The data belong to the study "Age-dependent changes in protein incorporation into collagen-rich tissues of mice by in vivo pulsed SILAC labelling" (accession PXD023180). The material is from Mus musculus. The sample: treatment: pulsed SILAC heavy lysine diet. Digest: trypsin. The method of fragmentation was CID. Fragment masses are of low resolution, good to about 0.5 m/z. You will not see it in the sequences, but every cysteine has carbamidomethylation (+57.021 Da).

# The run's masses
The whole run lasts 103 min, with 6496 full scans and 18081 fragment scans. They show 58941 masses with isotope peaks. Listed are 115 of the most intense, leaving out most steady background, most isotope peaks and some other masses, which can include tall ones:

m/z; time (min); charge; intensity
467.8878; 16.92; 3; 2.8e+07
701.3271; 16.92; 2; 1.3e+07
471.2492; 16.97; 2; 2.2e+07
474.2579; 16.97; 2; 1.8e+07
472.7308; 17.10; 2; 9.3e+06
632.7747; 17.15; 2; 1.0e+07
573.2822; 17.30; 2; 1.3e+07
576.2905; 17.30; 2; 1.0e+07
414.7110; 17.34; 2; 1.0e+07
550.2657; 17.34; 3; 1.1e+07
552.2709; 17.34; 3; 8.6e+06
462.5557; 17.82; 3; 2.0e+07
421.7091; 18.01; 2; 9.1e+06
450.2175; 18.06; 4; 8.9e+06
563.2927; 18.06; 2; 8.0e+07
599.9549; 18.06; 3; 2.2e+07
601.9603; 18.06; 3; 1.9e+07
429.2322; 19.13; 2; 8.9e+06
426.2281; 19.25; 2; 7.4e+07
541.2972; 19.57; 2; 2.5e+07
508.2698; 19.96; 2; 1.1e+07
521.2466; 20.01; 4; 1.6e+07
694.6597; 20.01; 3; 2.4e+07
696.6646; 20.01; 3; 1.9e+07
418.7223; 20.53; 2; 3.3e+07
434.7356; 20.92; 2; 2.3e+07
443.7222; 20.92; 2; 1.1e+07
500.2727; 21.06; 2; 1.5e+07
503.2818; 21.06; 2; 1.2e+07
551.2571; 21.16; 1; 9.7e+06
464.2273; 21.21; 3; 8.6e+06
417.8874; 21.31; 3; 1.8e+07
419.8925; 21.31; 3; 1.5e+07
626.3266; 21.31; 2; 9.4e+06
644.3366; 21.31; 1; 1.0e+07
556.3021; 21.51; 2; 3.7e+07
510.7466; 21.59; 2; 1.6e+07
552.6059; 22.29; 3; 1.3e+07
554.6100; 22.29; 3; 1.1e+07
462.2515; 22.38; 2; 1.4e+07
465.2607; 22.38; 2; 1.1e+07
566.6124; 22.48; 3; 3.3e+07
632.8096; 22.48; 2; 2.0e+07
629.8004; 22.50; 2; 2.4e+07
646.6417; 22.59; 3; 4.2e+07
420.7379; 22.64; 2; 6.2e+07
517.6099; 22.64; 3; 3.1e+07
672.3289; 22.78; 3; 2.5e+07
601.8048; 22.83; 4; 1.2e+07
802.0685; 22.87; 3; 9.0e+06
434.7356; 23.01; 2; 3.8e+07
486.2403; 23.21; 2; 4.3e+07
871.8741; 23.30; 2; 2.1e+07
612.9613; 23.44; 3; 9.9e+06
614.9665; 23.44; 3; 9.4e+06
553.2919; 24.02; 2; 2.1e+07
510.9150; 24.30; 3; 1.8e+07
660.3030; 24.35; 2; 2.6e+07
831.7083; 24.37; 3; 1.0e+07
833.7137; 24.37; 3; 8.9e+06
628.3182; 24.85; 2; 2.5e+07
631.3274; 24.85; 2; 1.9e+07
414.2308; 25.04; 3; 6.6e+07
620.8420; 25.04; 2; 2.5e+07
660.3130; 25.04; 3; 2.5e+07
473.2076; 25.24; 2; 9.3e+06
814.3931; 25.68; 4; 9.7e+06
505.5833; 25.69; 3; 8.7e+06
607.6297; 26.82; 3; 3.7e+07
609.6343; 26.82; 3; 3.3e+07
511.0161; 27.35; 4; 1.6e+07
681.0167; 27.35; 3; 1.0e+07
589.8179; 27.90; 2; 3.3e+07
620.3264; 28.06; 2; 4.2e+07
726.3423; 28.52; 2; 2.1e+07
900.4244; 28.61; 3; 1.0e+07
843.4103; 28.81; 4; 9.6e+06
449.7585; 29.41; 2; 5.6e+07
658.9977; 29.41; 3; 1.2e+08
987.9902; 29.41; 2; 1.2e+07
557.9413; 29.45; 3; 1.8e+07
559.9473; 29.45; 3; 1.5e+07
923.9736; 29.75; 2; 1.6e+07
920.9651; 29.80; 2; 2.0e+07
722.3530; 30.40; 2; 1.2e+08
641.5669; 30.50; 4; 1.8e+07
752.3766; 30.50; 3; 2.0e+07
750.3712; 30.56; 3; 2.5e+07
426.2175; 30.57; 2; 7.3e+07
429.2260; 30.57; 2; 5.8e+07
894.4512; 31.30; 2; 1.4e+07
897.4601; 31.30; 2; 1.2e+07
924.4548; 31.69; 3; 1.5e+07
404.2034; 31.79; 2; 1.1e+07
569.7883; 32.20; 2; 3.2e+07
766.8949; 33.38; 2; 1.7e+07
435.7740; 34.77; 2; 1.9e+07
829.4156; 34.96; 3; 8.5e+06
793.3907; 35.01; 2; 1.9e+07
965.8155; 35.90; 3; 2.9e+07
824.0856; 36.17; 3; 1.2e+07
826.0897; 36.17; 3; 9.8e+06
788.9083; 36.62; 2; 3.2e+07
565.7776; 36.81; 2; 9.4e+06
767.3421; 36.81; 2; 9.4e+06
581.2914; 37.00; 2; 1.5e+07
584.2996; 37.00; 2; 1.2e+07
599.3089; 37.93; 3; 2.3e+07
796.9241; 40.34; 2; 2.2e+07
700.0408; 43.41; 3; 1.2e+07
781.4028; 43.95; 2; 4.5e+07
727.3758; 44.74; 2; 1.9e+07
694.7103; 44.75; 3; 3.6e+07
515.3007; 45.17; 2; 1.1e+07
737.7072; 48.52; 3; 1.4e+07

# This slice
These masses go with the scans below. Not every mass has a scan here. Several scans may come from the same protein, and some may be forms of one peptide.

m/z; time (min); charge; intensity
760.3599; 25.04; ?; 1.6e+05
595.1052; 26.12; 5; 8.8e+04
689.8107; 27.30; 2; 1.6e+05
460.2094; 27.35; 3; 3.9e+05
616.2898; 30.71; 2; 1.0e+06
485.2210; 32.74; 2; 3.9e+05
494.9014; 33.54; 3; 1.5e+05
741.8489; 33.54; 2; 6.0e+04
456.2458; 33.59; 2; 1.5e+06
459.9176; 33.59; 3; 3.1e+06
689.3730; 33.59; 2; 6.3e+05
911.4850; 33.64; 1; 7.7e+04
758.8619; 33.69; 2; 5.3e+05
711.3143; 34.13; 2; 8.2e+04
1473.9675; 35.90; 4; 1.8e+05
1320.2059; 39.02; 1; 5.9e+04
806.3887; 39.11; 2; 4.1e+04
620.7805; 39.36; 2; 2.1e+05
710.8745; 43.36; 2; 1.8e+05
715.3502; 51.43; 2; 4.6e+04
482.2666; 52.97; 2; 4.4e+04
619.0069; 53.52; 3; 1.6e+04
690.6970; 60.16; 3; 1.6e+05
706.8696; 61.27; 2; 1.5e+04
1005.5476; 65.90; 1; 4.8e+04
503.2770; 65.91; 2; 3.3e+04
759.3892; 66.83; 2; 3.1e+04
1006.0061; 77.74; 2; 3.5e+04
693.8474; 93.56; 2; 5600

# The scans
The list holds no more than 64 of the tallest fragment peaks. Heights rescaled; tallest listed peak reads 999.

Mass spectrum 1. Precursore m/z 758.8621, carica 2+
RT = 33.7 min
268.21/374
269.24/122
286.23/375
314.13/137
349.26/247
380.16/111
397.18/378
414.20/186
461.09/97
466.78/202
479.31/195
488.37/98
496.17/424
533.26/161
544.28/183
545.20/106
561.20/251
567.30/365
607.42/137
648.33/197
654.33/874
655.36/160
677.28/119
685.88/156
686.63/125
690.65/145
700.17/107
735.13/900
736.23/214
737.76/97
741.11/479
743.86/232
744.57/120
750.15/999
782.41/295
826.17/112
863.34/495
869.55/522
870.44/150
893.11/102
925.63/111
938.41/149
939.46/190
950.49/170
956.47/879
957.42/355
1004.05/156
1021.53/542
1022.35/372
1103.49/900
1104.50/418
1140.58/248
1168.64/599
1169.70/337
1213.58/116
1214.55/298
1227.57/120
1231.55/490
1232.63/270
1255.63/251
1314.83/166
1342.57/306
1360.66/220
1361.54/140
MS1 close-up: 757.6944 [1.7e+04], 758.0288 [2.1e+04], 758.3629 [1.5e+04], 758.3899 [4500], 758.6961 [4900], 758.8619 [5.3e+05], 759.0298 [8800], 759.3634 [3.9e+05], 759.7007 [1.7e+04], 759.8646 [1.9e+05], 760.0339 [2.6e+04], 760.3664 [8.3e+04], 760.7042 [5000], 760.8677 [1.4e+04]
Fragment annotation: {"268.21": "b2-H2O", "286.23": "b2", "349.26": "y3", "397.18": "b3-NH3", "414.20": "b3", "496.17": "y4", "533.26": "a4", "544.28": "b4-NH3", "561.20": "b4", "567.30": "y5", "648.33": "b5", "654.33": "y6", "655.36": "y6 isotope", "735.13": "b6", "736.23": "b6 isotope", "750.15": "precursor-H2O++", "782.41": "y7", "863.34": "b7", "869.55": "y8", "870.44": "y8 isotope", "938.41": "y9-H2O", "939.46": "y9-NH3", "950.49": "b8", "956.47": "y9", "957.42": "y9 isotope", "1021.53": "b9", "1022.35": "b9 isotope", "1103.49": "y10", "1104.50": "y10 isotope", "1168.64": "b10", "1169.70": "b10 isotope", "1213.58": "y11-H2O", "1214.55": "y11-NH3", "1231.55": "y11", "1232.63": "y11 isotope", "1255.63": "b11", "1342.57": "b12"}
First choice: [+42.0106]-SRQFSSQSAFSSR, probability 99%

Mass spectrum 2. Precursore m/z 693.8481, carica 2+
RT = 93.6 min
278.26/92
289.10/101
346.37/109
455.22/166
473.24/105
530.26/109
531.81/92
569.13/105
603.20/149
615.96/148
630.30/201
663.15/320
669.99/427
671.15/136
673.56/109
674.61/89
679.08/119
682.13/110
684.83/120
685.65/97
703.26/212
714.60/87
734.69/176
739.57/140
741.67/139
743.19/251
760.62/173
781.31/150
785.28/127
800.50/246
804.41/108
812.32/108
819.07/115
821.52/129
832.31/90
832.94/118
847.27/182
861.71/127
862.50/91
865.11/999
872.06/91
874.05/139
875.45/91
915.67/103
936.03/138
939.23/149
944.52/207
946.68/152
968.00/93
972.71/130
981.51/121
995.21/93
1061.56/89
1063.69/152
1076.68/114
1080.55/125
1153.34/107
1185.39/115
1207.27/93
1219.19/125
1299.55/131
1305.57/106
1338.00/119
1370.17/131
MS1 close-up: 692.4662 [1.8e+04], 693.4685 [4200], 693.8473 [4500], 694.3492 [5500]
Fragment annotation: {"289.10": "y3", "346.37": "y4", "455.22": "b6-H2O", "473.24": "b6", "530.26": "b7", "569.13": "b8-H2O", "630.30": "y8", "684.83": "precursor-H2O++", "800.50": "y10", "1061.56": "y13", "1080.55": "b15-H2O"}
First choice: GPGGGFGGGIGGGIGGGR, probability 90%

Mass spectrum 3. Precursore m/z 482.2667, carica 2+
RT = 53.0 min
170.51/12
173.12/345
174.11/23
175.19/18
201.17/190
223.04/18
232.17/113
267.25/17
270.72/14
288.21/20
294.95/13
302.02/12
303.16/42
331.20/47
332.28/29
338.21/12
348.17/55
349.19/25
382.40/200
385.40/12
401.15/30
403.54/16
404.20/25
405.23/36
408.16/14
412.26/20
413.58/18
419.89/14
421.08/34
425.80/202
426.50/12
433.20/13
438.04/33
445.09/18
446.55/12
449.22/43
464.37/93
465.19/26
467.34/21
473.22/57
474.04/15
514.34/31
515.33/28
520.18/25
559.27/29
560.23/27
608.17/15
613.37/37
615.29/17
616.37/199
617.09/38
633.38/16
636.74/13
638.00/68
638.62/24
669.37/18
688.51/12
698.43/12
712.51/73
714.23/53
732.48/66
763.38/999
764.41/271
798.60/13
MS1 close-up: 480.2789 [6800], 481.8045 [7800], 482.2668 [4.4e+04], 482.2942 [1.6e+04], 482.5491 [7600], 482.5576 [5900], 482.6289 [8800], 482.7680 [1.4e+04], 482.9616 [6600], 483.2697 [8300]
Fragment annotation: {"173.12": "a2", "201.17": "b2", "232.17": "y2", "331.20": "y3", "348.17": "b3", "382.40": "y7++", "405.23": "b4", "520.18": "b5", "559.27": "y5", "616.37": "y6", "732.48": "b7", "763.38": "y7", "764.41": "y7 isotope"}
First choice: SIFGN[+0.9840]LVGR, probability 98%

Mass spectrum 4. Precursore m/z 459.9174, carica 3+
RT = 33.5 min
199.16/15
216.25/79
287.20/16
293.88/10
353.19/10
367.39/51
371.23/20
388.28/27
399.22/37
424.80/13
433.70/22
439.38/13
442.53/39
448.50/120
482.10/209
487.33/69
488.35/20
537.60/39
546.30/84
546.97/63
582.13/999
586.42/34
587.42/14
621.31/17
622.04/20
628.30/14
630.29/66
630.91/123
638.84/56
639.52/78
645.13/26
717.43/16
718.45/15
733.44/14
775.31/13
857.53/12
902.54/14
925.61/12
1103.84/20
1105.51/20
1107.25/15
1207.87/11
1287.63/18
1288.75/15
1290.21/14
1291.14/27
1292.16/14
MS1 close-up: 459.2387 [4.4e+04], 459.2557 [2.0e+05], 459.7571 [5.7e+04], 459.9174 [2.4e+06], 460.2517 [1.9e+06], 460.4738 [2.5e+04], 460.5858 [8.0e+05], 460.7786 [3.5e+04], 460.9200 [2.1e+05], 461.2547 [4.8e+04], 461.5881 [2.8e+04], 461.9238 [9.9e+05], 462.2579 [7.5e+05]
Fragment annotation: {"216.25": "b2", "367.39": "y6++", "399.22": "b4-NH3", "482.10": "y8++", "487.33": "y4", "488.35": "y4 isotope", "546.30": "y9++", "582.13": "y10++", "586.42": "y5", "587.42": "y5 isotope", "638.84": "y11++", "645.13": "b6"}
First choice: TNAENDFVVLKK, probability 99%

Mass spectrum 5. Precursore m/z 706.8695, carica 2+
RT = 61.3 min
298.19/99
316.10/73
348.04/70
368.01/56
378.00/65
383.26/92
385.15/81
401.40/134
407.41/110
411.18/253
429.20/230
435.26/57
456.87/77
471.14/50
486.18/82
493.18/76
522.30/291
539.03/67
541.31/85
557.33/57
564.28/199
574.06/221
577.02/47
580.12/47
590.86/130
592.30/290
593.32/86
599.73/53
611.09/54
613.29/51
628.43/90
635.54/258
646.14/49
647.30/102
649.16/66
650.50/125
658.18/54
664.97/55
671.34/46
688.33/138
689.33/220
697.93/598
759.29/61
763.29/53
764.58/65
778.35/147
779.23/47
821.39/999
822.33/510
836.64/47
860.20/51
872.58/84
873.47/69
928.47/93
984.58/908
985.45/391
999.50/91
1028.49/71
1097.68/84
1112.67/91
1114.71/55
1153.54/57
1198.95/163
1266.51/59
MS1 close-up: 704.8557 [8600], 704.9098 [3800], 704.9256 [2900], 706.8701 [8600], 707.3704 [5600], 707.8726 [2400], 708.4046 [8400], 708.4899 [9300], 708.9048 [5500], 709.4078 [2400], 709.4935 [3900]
Fragment annotation: {"298.19": "b3-H2O", "316.10": "b3", "401.40": "a4", "407.41": "y3", "411.18": "b4-H2O or y7++", "429.20": "b4", "522.30": "y4", "564.28": "a5", "590.86": "y10-H2O++", "592.30": "b5", "593.32": "b5 isotope", "599.73": "y10++", "635.54": "y5", "697.93": "precursor-H2O++", "764.58": "y6", "778.35": "b7", "779.23": "b7 isotope", "821.39": "y7", "822.33": "y7 isotope", "984.58": "y8", "985.45": "y8 isotope", "1097.68": "y9", "1153.54": "b10", "1266.51": "b11"}
First choice: VDTLYGEIN[+0.9840]FLK, probability 98%

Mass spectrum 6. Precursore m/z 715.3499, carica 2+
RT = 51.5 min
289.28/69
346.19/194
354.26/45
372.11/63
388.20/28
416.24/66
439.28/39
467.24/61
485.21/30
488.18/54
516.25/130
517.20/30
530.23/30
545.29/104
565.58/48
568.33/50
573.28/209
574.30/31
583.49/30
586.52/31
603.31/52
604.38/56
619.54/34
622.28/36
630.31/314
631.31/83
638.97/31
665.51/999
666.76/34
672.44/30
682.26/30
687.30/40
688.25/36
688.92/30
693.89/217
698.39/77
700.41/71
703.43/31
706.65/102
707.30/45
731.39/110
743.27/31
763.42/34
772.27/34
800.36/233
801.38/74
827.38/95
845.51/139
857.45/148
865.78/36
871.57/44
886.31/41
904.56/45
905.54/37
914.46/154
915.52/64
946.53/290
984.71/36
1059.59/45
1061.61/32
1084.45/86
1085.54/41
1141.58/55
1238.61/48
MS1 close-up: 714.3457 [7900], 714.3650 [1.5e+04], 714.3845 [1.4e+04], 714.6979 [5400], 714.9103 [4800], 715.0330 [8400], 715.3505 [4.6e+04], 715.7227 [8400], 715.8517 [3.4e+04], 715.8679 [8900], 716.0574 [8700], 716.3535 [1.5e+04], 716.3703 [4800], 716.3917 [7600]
Compared with scan 2, the neutral mass is about 43.00 Da heavier. The peaks in common include scan 2's y3, y4 and y13.
Fragment annotation: {"289.28": "y3", "346.19": "y4", "488.18": "a6", "516.25": "b6 or y6", "545.29": "a7", "573.28": "b7 or y7", "630.31": "y8 or b8", "665.51": "y17++", "687.30": "b9", "706.65": "precursor-H2O++", "800.36": "b10 or y10", "857.45": "y11", "914.46": "y12", "915.52": "y12 isotope", "1061.61": "y13", "1084.45": "b14", "1085.54": "b14 isotope", "1141.58": "b15"}
First choice: [+43.0058]-GPGGGFGGGIGGGIGGGR, probability 90%

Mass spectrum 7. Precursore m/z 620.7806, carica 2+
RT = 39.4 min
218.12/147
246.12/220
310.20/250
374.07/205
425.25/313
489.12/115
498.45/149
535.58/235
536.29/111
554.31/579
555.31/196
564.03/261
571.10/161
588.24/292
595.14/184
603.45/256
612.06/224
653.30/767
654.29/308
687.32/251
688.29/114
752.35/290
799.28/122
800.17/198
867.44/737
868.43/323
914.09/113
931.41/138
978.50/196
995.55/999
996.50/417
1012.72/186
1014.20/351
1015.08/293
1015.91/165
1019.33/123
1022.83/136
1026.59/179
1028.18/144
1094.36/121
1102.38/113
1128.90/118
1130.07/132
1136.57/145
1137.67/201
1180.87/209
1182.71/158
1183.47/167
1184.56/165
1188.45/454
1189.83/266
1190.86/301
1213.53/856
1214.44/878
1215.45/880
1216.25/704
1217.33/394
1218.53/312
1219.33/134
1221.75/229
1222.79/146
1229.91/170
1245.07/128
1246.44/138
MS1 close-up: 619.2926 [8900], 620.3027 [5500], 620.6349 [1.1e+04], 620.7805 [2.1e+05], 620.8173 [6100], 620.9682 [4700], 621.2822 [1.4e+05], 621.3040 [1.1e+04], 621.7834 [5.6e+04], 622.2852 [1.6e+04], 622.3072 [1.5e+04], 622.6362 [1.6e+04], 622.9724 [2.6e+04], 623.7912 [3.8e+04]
Fragment annotation: {"218.12": "a2", "246.12": "b2", "310.20": "y2", "374.07": "b3", "425.25": "y3", "489.12": "b4", "498.45": "y8++", "536.29": "y4-H2O", "554.31": "y4", "555.31": "y4 isotope", "564.03": "y9++", "588.24": "b5", "612.06": "precursor-H2O++", "653.30": "y5", "654.29": "y5 isotope", "687.32": "b6", "688.29": "b6 isotope", "752.35": "y6", "799.28": "b7-NH3", "867.44": "y7", "868.43": "y7 isotope", "931.41": "b8", "978.50": "y8-NH3", "995.55": "y8", "996.50": "y8 isotope", "1094.36": "b9"}
First choice: NMQDVVEDYK, probability 99%

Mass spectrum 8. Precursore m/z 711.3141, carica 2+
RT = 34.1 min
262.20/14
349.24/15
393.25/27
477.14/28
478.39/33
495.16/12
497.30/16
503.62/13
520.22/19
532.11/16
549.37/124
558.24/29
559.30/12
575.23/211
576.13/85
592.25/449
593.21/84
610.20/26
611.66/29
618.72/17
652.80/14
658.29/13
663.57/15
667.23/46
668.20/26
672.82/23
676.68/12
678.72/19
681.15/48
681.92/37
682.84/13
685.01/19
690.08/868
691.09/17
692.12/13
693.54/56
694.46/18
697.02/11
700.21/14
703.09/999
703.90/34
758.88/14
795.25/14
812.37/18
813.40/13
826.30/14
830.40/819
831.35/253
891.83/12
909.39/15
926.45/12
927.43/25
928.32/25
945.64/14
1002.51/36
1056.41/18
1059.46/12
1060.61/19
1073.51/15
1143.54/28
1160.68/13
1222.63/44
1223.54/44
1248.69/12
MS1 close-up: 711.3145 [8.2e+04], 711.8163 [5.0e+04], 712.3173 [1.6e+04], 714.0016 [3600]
Fragment annotation: {"477.14": "b4", "478.39": "y4-H2O", "575.23": "b5-NH3", "576.13": "b5-NH3 isotope", "592.25": "b5", "593.21": "b5 isotope", "610.20": "y6", "611.66": "y12++", "667.23": "y7", "668.20": "y7 isotope", "830.40": "y8", "831.35": "y8 isotope", "927.43": "y9-H2O", "1002.51": "y10", "1143.54": "b11-NH3", "1222.63": "y12"}
First choice: [+43.0058]-RYGGDYGGGFSSR, probability 90%

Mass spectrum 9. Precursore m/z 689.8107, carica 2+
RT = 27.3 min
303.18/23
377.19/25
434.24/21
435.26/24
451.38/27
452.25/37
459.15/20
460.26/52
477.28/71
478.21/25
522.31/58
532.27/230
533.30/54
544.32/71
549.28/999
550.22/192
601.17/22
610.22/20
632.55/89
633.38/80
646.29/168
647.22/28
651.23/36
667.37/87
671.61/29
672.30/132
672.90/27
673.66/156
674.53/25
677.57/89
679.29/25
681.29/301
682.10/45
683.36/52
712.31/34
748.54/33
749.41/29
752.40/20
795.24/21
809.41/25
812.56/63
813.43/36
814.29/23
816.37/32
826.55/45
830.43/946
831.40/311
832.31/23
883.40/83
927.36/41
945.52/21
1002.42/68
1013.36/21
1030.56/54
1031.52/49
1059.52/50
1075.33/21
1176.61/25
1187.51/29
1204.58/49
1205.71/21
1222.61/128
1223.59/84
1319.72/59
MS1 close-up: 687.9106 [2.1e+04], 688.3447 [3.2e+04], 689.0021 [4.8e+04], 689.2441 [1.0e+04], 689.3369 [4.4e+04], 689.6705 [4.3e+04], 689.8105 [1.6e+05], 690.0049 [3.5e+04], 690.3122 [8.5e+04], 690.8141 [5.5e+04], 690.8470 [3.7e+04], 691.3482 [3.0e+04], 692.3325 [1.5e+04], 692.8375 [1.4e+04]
Against scan 8, this peptide measures about 43.01 Da lighter. Shared peaks include scan 8's y6, y7, y8 and y12. Moved by the same mass: scan 8's b4 to 434.24, b5 to 549.28.
Fragment annotation: {"303.18": "b2-NH3", "377.19": "b3", "434.24": "b4", "532.27": "b5-NH3", "533.30": "b5-NH3 isotope", "549.28": "b5", "550.22": "b5 isotope", "610.22": "y6", "667.37": "y7", "681.29": "precursor-H2O++", "712.31": "b6", "752.40": "b7-NH3", "809.41": "b8-NH3", "830.43": "y8", "831.40": "y8 isotope", "883.40": "b9", "927.36": "y9-H2O", "945.52": "y9", "1013.36": "b10-NH3", "1030.56": "b10", "1059.52": "y11", "1187.51": "b12-NH3", "1222.61": "y12", "1223.59": "y12 isotope"}
First choice: RYGGDYGGGFSSR, probability 99%

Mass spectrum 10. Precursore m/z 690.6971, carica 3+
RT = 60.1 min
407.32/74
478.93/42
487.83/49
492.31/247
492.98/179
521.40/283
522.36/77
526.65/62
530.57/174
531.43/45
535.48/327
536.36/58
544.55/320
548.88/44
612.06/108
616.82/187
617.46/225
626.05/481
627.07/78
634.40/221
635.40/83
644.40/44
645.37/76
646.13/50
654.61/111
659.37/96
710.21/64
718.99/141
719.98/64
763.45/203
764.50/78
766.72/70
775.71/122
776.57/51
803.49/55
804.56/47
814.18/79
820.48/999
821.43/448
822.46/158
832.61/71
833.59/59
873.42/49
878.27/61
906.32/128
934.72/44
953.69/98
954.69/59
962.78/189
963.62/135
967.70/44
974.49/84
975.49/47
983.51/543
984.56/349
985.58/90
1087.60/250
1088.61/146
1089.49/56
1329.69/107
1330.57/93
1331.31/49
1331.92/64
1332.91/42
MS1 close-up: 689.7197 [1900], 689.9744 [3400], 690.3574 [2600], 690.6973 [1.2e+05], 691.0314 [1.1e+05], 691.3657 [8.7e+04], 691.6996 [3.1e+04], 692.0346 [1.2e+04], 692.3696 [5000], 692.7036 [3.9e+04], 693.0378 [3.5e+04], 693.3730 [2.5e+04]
Fragment annotation: {"407.32": "y3", "487.83": "b9++", "492.31": "y8++", "521.40": "y4", "522.36": "y4 isotope", "535.48": "b10-H2O++", "544.55": "b10++", "548.88": "y9++", "616.82": "b11-H2O++", "626.05": "b11++", "634.40": "y5", "635.40": "y5 isotope", "645.37": "b12-H2O++", "654.61": "b12++", "659.37": "b6", "718.99": "b13++", "763.45": "y6", "764.50": "y6 isotope", "775.71": "b14++", "803.49": "y7-NH3", "814.18": "y14++", "820.48": "y7", "821.43": "y7 isotope", "832.61": "b15++", "873.42": "b8", "906.32": "b16++", "934.72": "y16++", "953.69": "b17-H2O++", "962.78": "b17++", "974.49": "b9", "975.49": "b9 isotope", "983.51": "y8", "984.56": "y8 isotope", "1087.60": "b10", "1088.61": "b10 isotope"}
First choice: SDLQSKVDTLYGEINFLK, probability 99%

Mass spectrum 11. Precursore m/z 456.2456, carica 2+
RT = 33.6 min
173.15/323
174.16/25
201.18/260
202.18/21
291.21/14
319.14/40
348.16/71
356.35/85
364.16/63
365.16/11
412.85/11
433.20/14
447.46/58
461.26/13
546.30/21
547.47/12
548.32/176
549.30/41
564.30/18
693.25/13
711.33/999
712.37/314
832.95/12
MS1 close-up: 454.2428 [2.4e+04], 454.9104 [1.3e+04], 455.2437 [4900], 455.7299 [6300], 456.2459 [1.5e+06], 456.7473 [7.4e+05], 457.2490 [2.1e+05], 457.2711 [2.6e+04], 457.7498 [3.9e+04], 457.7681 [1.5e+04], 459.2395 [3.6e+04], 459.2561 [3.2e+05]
Fragment annotation: {"173.15": "a2", "201.18": "b2", "291.21": "y3", "348.16": "y4", "356.35": "y7++", "364.16": "b3", "365.16": "b3 isotope", "433.20": "b4-H2O", "447.46": "precursor-H2O++", "546.30": "b5-H2O", "548.32": "y6", "549.30": "y6 isotope", "564.30": "b5", "711.33": "y7", "712.37": "y7 isotope"}
First choice: SLYSLGGSK, probability 99%

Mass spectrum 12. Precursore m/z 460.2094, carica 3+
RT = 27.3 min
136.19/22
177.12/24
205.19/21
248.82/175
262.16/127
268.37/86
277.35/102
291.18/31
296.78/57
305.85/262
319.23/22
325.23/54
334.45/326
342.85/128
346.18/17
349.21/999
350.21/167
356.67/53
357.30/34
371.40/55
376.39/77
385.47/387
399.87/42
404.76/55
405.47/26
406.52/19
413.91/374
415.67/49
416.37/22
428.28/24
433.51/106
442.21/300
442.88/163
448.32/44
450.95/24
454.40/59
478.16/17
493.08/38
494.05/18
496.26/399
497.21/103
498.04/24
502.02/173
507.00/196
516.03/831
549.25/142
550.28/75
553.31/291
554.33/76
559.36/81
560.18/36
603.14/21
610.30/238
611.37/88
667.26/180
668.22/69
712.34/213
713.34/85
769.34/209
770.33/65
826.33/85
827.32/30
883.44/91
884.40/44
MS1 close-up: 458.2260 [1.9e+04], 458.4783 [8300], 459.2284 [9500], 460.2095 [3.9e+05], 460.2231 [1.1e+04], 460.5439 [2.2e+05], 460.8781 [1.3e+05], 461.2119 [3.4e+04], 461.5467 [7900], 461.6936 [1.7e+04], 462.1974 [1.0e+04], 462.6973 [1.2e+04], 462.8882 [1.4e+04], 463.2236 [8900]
Same neutral mass as scan 9, at another charge and at about the same time. Shared peaks include that scan's b5, b6, b9, y6 and y7.
Fragment annotation: {"136.19": "imm. Y", "248.82": "y4++", "262.16": "y2", "277.35": "y5++", "305.85": "y6++", "334.45": "y7++", "349.21": "y3", "350.21": "y3 isotope", "356.67": "b6++", "385.47": "b7++", "413.91": "b8++", "415.67": "y8++", "442.21": "b9++", "496.26": "y4", "497.21": "y4 isotope", "502.02": "y10++", "516.03": "b10++", "549.25": "b5", "553.31": "y5", "554.33": "y5 isotope", "559.36": "b11++", "610.30": "y6", "611.37": "y6 isotope", "667.26": "y7", "668.22": "y7 isotope", "712.34": "b6", "713.34": "b6 isotope", "769.34": "b7", "770.33": "b7 isotope", "826.33": "b8", "827.32": "b8 isotope", "883.44": "b9", "884.40": "b9 isotope"}
First choice: RYGGDYGGGFSSR, probability 99%

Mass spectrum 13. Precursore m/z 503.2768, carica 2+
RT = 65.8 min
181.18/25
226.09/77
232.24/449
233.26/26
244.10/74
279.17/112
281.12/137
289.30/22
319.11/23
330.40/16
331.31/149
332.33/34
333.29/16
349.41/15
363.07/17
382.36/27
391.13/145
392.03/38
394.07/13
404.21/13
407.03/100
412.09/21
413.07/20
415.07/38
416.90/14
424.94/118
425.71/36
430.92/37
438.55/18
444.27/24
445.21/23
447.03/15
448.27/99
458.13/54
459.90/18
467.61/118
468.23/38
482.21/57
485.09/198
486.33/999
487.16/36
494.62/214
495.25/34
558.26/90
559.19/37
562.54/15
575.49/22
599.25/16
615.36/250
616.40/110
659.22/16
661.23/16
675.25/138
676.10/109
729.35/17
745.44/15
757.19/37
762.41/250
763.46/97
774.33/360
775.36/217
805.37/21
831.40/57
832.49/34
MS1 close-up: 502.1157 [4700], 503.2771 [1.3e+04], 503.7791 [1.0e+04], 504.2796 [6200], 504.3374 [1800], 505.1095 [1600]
Compared with scan 3, this peptide measures about 42.02 Da heavier. Recurring here: scan 3's y2 and y3. Shifted by that mass: scan 3's b7 to 774.33.
Fragment annotation: {"226.09": "b2-H2O", "232.24": "y2", "244.10": "b2", "331.31": "y3", "391.13": "b3", "392.03": "b3 isotope", "444.27": "y4", "448.27": "b4", "558.26": "y5", "559.19": "y5 isotope", "615.36": "y6", "616.40": "y6 isotope", "675.25": "b6", "762.41": "y7", "763.46": "y7 isotope", "774.33": "b7", "775.36": "b7 isotope", "831.40": "b8", "832.49": "b8 isotope"}
First choice: [+43.0058]-SIFGNLVGR, probability 90%

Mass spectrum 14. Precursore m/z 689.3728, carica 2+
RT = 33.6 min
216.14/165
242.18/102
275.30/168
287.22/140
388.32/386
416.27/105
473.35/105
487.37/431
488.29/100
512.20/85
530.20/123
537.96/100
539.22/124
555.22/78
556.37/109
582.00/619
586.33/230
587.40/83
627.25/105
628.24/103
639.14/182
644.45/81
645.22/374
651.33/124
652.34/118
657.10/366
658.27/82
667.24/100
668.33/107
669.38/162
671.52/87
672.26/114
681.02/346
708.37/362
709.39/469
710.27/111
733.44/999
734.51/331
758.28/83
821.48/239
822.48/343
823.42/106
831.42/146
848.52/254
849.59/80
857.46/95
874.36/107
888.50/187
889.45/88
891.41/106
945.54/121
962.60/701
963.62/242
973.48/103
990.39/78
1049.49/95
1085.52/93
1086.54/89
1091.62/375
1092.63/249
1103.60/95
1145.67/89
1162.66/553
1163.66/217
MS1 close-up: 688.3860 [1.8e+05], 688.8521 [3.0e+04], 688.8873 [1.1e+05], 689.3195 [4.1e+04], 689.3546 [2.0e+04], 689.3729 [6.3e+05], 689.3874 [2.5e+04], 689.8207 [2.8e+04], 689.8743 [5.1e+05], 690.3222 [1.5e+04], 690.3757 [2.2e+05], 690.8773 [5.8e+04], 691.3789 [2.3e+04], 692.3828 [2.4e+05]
The same neutral mass as scan 4, in a different charge state and at about the same time. Shared peaks include scan 4's b2, b6, y4, y5, y10++ and y11++.
Fragment annotation: {"216.14": "b2", "275.30": "y2", "287.22": "b3", "388.32": "y3", "416.27": "b4", "487.37": "y4", "488.29": "y4 isotope", "512.20": "b5-H2O", "530.20": "b5", "582.00": "y10++", "586.33": "y5", "587.40": "y5 isotope", "627.25": "b6-H2O", "639.14": "y11++", "645.22": "b6", "733.44": "y6", "734.51": "y6 isotope", "848.52": "y7", "849.59": "y7 isotope", "874.36": "b8-NH3", "891.41": "b8", "945.54": "y8-NH3", "962.60": "y8", "963.62": "y8 isotope", "973.48": "b9-NH3", "990.39": "b9", "1085.52": "b10-H2O", "1091.62": "y9", "1092.63": "y9 isotope", "1103.60": "b10", "1145.67": "y10-NH3", "1162.66": "y10", "1163.66": "y10 isotope"}
First choice: TNAENDFVVLKK, probability 99%

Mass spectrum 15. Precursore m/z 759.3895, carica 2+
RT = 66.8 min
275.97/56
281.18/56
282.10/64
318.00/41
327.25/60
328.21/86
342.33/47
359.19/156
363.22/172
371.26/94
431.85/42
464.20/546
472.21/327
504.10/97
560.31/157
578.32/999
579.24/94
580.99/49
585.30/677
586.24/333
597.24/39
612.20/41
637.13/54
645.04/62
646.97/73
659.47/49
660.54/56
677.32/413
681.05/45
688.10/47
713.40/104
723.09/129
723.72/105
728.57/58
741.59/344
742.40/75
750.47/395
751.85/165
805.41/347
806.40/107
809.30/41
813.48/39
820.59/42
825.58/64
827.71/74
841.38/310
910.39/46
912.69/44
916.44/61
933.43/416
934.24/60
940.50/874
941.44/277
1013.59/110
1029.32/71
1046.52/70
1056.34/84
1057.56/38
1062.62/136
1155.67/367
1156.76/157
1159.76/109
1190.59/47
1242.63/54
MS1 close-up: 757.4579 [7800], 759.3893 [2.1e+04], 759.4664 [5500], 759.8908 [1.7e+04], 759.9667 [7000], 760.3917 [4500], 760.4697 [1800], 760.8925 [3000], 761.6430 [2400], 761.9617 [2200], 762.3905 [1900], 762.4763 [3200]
Fragment annotation: {"359.19": "b2", "363.22": "y3", "464.20": "y4", "472.21": "b3", "560.31": "y5-H2O", "578.32": "y5", "579.24": "y5 isotope", "585.30": "b4", "586.24": "b4 isotope", "645.04": "y11++", "659.47": "y6-H2O", "677.32": "y6", "713.40": "b5", "750.47": "precursor-H2O++", "805.41": "y7", "806.40": "y7 isotope", "813.48": "a6", "841.38": "b6", "916.44": "y8-NH3", "933.43": "y8", "934.24": "y8 isotope", "940.50": "b7", "941.44": "b7 isotope", "1046.52": "y9", "1155.67": "b9", "1156.76": "b9 isotope", "1159.76": "y10", "1242.63": "b10"}
First choice: [+43.0058]-WELLQQVNTSTR, probability 90%

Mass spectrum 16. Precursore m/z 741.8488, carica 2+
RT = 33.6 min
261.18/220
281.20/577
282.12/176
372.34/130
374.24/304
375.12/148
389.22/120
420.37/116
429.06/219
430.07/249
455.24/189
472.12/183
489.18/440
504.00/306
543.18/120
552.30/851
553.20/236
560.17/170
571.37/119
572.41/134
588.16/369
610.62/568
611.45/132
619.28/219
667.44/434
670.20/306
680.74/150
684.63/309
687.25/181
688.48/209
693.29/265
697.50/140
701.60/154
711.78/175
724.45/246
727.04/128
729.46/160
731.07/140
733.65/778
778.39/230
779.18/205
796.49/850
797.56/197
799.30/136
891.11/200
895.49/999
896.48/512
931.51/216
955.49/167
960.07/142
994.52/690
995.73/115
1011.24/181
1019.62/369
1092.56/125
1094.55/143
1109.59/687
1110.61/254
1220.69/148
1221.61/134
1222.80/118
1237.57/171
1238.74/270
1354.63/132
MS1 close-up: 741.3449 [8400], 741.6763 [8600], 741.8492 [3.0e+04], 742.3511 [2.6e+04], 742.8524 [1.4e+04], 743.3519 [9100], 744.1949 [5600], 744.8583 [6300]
Relative to scan 7, this peptide measures about 242.14 Da heavier. The peaks in common include scan 7's b3, b4, b5, b6, b8 and b9. Shifted by that mass: that scan's y2 to 552.30 (y4 here), y3 to 667.44 (y5 here), y4 to 796.49 (y6 here), y5 to 895.49 (y7 here), y6 to 994.52 (y8 here).
Fragment annotation: {"261.18": "y2", "372.34": "y3-NH3", "374.24": "b3", "389.22": "y3", "472.12": "b4-NH3", "489.18": "b4", "552.30": "y4", "553.20": "y4 isotope", "588.16": "b5", "619.28": "y10++", "667.44": "y5", "687.25": "b6", "778.39": "y6-H2O", "796.49": "y6", "797.56": "y6 isotope", "799.30": "b7-NH3", "895.49": "y7", "896.48": "y7 isotope", "931.51": "b8", "994.52": "y8", "1092.56": "y9-NH3", "1094.55": "b9", "1109.59": "y9", "1110.61": "y9 isotope", "1237.57": "y10"}
First choice: NMQDVVEDYKNK, probability 99%

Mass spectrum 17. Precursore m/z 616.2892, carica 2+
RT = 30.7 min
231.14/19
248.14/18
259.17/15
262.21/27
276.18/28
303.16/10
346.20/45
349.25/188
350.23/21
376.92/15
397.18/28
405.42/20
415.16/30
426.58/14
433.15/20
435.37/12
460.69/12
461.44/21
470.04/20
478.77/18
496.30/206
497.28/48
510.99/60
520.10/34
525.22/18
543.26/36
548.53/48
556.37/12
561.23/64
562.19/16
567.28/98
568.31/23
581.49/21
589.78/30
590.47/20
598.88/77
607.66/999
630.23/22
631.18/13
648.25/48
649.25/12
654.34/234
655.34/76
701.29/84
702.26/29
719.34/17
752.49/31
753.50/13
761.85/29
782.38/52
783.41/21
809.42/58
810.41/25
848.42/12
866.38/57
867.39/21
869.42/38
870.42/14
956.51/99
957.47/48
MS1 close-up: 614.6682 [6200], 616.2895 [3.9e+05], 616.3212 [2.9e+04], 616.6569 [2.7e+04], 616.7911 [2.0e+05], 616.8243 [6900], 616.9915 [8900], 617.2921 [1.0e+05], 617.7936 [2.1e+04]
Relative to scan 1, the neutral mass is about 285.15 Da lighter. Recurring here: scan 1's y3, y4, y5, y6, y7, y8 and y9. Moved by the same mass: that scan's b4 to 276.18 (b2 here).
Fragment annotation: {"262.21": "y2", "276.18": "b2", "346.20": "b3-NH3", "349.25": "y3", "350.23": "y3 isotope", "433.15": "b4-NH3", "496.30": "y4", "497.28": "y4 isotope", "561.23": "b5-NH3", "562.19": "b5-NH3 isotope", "567.28": "y5", "568.31": "y5 isotope", "607.66": "precursor-H2O++", "648.25": "b6-NH3", "649.25": "b6-NH3 isotope", "654.34": "y6", "655.34": "y6 isotope", "782.38": "y7", "783.41": "y7 isotope", "866.38": "b8-NH3", "867.39": "b8-NH3 isotope", "869.42": "y8", "870.42": "y8 isotope", "956.51": "y9", "957.47": "y9 isotope"}
First choice: QFSSQSAFSSR, probability 99%

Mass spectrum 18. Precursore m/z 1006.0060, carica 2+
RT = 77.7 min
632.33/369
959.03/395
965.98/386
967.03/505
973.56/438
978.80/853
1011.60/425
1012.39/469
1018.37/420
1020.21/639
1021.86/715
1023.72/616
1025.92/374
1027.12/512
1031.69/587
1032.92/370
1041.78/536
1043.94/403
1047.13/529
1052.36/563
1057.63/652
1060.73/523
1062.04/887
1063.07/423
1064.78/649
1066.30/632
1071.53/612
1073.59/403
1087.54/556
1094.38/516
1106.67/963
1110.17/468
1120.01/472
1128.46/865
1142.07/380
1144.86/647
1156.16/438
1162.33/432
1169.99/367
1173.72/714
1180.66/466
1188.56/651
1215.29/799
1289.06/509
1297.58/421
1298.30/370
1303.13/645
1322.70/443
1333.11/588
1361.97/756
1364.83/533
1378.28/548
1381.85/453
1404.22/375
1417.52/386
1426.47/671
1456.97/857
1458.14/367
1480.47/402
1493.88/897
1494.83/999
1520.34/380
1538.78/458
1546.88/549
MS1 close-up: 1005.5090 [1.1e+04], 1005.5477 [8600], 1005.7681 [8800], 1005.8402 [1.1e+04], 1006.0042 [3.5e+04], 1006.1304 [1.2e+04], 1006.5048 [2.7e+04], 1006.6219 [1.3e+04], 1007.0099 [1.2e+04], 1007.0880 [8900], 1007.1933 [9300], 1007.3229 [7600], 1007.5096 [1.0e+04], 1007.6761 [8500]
Fragment annotation: {"632.33": "y5", "1297.58": "y10", "1493.88": "y12", "1494.83": "y12 isotope"}
First choice: TSSLEPVFEEFISQLQ[+0.9840]R, probability 15%; or TSSLEPVFEEFISQ[+0.9840]LQR, probability 15%
The peaks do not settle the modification site.

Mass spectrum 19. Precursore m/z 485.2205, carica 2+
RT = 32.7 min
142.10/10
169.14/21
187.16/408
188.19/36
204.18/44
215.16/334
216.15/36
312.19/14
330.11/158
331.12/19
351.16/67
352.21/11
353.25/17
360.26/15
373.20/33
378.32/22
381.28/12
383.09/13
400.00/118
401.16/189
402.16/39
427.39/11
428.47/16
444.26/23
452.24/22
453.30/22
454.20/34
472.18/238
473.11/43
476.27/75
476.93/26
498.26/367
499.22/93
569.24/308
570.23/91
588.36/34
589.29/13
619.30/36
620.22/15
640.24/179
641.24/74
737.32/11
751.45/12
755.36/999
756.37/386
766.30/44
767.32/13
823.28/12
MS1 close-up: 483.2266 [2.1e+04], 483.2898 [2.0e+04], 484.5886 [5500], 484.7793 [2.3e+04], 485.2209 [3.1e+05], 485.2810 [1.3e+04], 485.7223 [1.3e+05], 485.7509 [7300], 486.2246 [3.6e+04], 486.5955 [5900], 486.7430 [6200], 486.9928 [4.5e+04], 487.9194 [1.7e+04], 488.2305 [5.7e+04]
Fragment annotation: {"187.16": "a2", "204.18": "y2", "215.16": "b2", "330.11": "b3", "351.16": "y3", "352.21": "y3 isotope", "373.20": "a4", "378.32": "y7++", "401.16": "b4", "402.16": "b4 isotope", "444.26": "a5", "454.20": "b5-H2O", "472.18": "b5", "473.11": "b5 isotope", "476.27": "precursor-H2O++", "498.26": "y4", "499.22": "y4 isotope", "569.24": "y5", "570.23": "y5 isotope", "619.30": "b6", "620.22": "b6 isotope", "640.24": "y6", "641.24": "y6 isotope", "755.36": "y7", "756.37": "y7 isotope", "766.30": "b7", "767.32": "b7 isotope", "823.28": "b8"}
First choice: DVDAAFM[+15.9949]GK, probability 99%

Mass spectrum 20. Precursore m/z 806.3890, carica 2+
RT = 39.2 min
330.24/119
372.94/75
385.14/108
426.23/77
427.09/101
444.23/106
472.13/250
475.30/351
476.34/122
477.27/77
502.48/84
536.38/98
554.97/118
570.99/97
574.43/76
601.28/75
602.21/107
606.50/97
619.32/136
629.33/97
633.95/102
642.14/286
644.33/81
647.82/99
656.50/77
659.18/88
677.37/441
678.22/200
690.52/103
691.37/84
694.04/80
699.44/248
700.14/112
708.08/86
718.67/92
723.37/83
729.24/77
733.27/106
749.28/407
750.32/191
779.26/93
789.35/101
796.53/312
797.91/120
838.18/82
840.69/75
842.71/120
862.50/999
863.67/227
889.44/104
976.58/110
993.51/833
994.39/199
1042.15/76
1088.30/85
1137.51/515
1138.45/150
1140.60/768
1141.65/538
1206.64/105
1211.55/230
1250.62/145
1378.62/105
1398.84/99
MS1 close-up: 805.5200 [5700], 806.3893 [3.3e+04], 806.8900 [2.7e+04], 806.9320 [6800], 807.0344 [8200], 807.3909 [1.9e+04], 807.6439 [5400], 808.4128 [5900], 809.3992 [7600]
Relative to scan 19, the neutral mass is about 642.34 Da heavier. Shared peaks include scan 19's b3, b5 and b6. Shifted by that mass, divided by the ion's charge: scan 19's y3 to 993.51 (y9 here), y4 to 1140.60 (y10 here), y5 to 1211.55 (y11 here), y7++ to 699.44 (y13++ here).
Fragment annotation: {"330.24": "b3", "444.23": "a5", "472.13": "b5", "475.30": "y4", "476.34": "y4 isotope", "570.99": "y10++", "601.28": "b6-H2O", "606.50": "y11++", "619.32": "b6", "642.14": "y12++", "677.37": "y6", "678.22": "y6 isotope", "699.44": "y13++", "749.28": "y14++", "789.35": "b8-H2O", "862.50": "y8", "863.67": "y8 isotope", "993.51": "y9", "994.39": "y9 isotope", "1137.51": "b11", "1138.45": "b11 isotope", "1140.60": "y10", "1141.65": "y10 isotope", "1211.55": "y11", "1250.62": "b12", "1378.62": "b13"}
First choice: DVDAAFMGKSDLQSK, probability 99%

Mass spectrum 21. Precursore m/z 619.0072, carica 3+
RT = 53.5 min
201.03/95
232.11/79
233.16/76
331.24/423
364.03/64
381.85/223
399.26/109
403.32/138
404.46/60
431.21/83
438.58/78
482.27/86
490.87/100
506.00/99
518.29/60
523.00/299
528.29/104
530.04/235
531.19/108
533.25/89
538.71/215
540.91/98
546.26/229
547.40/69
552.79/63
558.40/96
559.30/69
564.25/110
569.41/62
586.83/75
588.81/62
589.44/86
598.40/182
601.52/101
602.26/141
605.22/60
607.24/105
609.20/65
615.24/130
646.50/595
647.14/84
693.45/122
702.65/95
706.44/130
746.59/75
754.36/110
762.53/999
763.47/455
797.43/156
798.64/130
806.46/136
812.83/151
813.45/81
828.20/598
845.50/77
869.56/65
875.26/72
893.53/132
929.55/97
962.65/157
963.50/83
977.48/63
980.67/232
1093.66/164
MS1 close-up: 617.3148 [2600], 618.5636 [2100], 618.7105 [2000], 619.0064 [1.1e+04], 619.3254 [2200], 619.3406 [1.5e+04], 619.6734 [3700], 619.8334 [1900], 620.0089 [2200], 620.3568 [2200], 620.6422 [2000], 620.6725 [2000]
Against scan 11, this peptide measures about 943.52 Da heavier. The peaks in common include that scan's b2 and b5. Shifted by that mass, divided by the ion's charge: scan 11's y7++ to 828.20 (y16++ here).
Fragment annotation: {"201.03": "b2", "232.11": "y2", "331.24": "y3", "381.85": "y7++", "490.87": "b10++", "546.26": "b5-H2O or y10++", "558.40": "y5", "564.25": "b5", "589.44": "y11++", "598.40": "y6-NH3", "646.50": "y13++", "706.44": "b14++", "746.59": "y15++", "762.53": "y7", "763.47": "y7 isotope", "812.83": "b16++", "828.20": "y16++", "893.53": "b9", "962.65": "y9", "963.50": "y9 isotope", "980.67": "b10", "1093.66": "b11"}
First choice: SLYSLGGSKSIFGNLVGR, probability 99%

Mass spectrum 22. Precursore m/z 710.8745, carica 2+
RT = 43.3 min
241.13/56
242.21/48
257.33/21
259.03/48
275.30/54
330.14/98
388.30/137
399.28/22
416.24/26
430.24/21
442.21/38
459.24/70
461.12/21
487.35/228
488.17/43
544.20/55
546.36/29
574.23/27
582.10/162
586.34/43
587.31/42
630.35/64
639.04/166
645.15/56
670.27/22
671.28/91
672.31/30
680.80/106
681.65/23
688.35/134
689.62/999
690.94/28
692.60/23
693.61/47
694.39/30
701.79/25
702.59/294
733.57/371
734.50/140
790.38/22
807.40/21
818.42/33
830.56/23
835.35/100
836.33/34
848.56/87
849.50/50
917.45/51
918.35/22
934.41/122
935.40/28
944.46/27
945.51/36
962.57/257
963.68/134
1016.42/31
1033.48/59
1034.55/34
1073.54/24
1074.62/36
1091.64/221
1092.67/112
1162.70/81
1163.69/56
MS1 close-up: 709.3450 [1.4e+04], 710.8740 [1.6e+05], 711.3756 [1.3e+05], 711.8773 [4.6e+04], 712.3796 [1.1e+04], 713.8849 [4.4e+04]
Compared with scan 14, the neutral mass is about 43.00 Da heavier. Recurring here: scan 14's y5, y6, y7, y8, y9, y10, y10++ and y11++. Moved by the same mass: that scan's b2 to 259.03, b3 to 330.14, b4 to 459.24, b6 to 688.35, b8 to 934.41.
Fragment annotation: {"241.13": "b2-H2O", "259.03": "b2", "275.30": "y2", "330.14": "b3", "388.30": "y3", "442.21": "b4-NH3", "459.24": "b4", "487.35": "y4", "488.17": "y4 isotope", "546.36": "y9++", "582.10": "y10++", "586.34": "y5", "639.04": "y11++", "670.27": "b6-H2O", "671.28": "b6-NH3", "672.31": "b6-NH3 isotope", "688.35": "b6", "733.57": "y6", "734.50": "y6 isotope", "807.40": "a7", "818.42": "b7-NH3", "830.56": "y7-H2O", "835.35": "b7", "836.33": "b7 isotope", "848.56": "y7", "849.50": "y7 isotope", "917.45": "b8-NH3", "918.35": "b8-NH3 isotope", "934.41": "b8", "935.40": "b8 isotope", "945.51": "y8-NH3", "962.57": "y8", "963.68": "y8 isotope", "1016.42": "b9-NH3", "1033.48": "b9", "1034.55": "b9 isotope", "1073.54": "y9-H2O", "1074.62": "y9-NH3", "1091.64": "y9", "1092.67": "y9 isotope", "1162.70": "y10", "1163.69": "y10 isotope"}
First choice: [+43.0058]-TNAENDFVVLKK, probability 85%

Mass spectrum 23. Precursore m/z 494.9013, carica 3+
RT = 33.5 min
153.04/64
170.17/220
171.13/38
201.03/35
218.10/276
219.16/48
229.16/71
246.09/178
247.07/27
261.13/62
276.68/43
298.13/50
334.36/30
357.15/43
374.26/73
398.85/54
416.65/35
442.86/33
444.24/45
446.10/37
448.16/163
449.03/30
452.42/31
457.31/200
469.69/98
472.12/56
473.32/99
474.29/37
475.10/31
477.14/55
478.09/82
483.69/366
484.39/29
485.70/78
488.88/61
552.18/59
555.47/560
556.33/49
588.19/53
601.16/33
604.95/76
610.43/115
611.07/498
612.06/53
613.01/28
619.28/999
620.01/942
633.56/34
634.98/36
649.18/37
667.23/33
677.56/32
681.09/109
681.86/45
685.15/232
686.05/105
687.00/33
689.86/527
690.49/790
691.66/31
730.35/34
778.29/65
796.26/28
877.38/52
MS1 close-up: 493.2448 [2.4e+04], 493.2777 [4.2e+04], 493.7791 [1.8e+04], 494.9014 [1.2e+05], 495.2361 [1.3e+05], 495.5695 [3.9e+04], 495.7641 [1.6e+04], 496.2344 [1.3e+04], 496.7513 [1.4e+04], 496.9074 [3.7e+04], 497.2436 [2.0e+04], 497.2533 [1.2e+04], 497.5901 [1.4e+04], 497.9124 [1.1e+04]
Same neutral mass as scan 16, in a different charge state and at about the same time. Recurring here: that scan's b3, b5, y2, y4, y5, y6 and y10++.
Fragment annotation: {"218.10": "a2", "246.09": "b2", "261.13": "y2", "357.15": "b3-NH3", "374.26": "b3", "398.85": "y6++", "448.16": "y7++", "457.31": "b8-H2O++ or y11+++", "552.18": "y4", "555.47": "y9++", "588.19": "b5", "610.43": "y10-H2O++", "619.28": "y10++", "667.23": "y5", "685.15": "y11++", "796.26": "y6"}
First choice: NMQDVVEDYKNK, probability 99%

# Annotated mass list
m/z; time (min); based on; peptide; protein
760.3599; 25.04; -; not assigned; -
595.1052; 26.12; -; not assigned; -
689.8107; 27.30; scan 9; RYGGDYGGGFSSR; Krt77 (or a close relative)
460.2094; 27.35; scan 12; RYGGDYGGGFSSR; Krt77 (or a close relative)
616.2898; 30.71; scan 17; QFSSQSAFSSR; Krt77 (or a close relative)
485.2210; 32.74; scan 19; DVDAAFM[+15.9949]GK; Krt77 (or a close relative)
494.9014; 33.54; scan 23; NMQDVVEDYKNK; Krt77 (or a close relative)
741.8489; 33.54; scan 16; NMQDVVEDYKNK; Krt77 (or a close relative)
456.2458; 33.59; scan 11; SLYSLGGSK; Krt77 (or a close relative)
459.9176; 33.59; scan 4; TNAENDFVVLKK; Krt77 (or a close relative)
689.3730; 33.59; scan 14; TNAENDFVVLKK; Krt77 (or a close relative)
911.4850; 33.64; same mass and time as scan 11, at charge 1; SLYSLGGSK; Krt77 (or a close relative)
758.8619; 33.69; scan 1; [+42.0106]-SRQFSSQSAFSSR; Krt77 (or a close relative)
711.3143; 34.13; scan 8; [+43.0058]-RYGGDYGGGFSSR; Krt77 (or a close relative)
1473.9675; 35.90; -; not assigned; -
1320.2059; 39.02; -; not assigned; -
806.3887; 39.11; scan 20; DVDAAFMGKSDLQSK; Krt77 (or a close relative)
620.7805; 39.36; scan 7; NMQDVVEDYK; Krt77 (or a close relative)
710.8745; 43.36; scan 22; [+43.0058]-TNAENDFVVLKK; Krt77 (or a close relative)
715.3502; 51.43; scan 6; [+43.0058]-GPGGGFGGGIGGGIGGGR; Krt77 (or a close relative)
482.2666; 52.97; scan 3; SIFGN[+0.9840]LVGR; Krt77 (or a close relative)
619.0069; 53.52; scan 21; SLYSLGGSKSIFGNLVGR; Krt77 (or a close relative)
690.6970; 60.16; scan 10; SDLQSKVDTLYGEINFLK; Krt77 (or a close relative)
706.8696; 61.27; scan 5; VDTLYGEIN[+0.9840]FLK; Krt77 (or a close relative)
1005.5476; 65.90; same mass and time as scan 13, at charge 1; [+43.0058]-SIFGNLVGR; Krt77 (or a close relative)
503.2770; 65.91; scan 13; [+43.0058]-SIFGNLVGR; Krt77 (or a close relative)
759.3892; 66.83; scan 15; [+43.0058]-WELLQQVNTSTR; Krt77 (or a close relative)
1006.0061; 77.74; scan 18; TSSLEPVFEEFISQLQ[+0.9840]R (only a guess); Krt77 (or a close relative), if the peptide is right
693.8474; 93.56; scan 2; GPGGGFGGGIGGGIGGGR; Krt77 (or a close relative)

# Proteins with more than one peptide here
- Scans 1, 2, 3, 4, 5, 6, 7, 8, 9, 10, 11, 12, 13, 14, 15, 16, 17, 19, 20, 21, 22 and 23: 15 peptides of Keratin, type II cytoskeletal 1b (Krt77, Q6IFZ6). These scans cover residues 2-14, 42-72, 82-99, 199-210, 245-256 and 265-303 of its 572 residues. 1 of the peptides could also come from a close relative. Scan 18 may belong here too.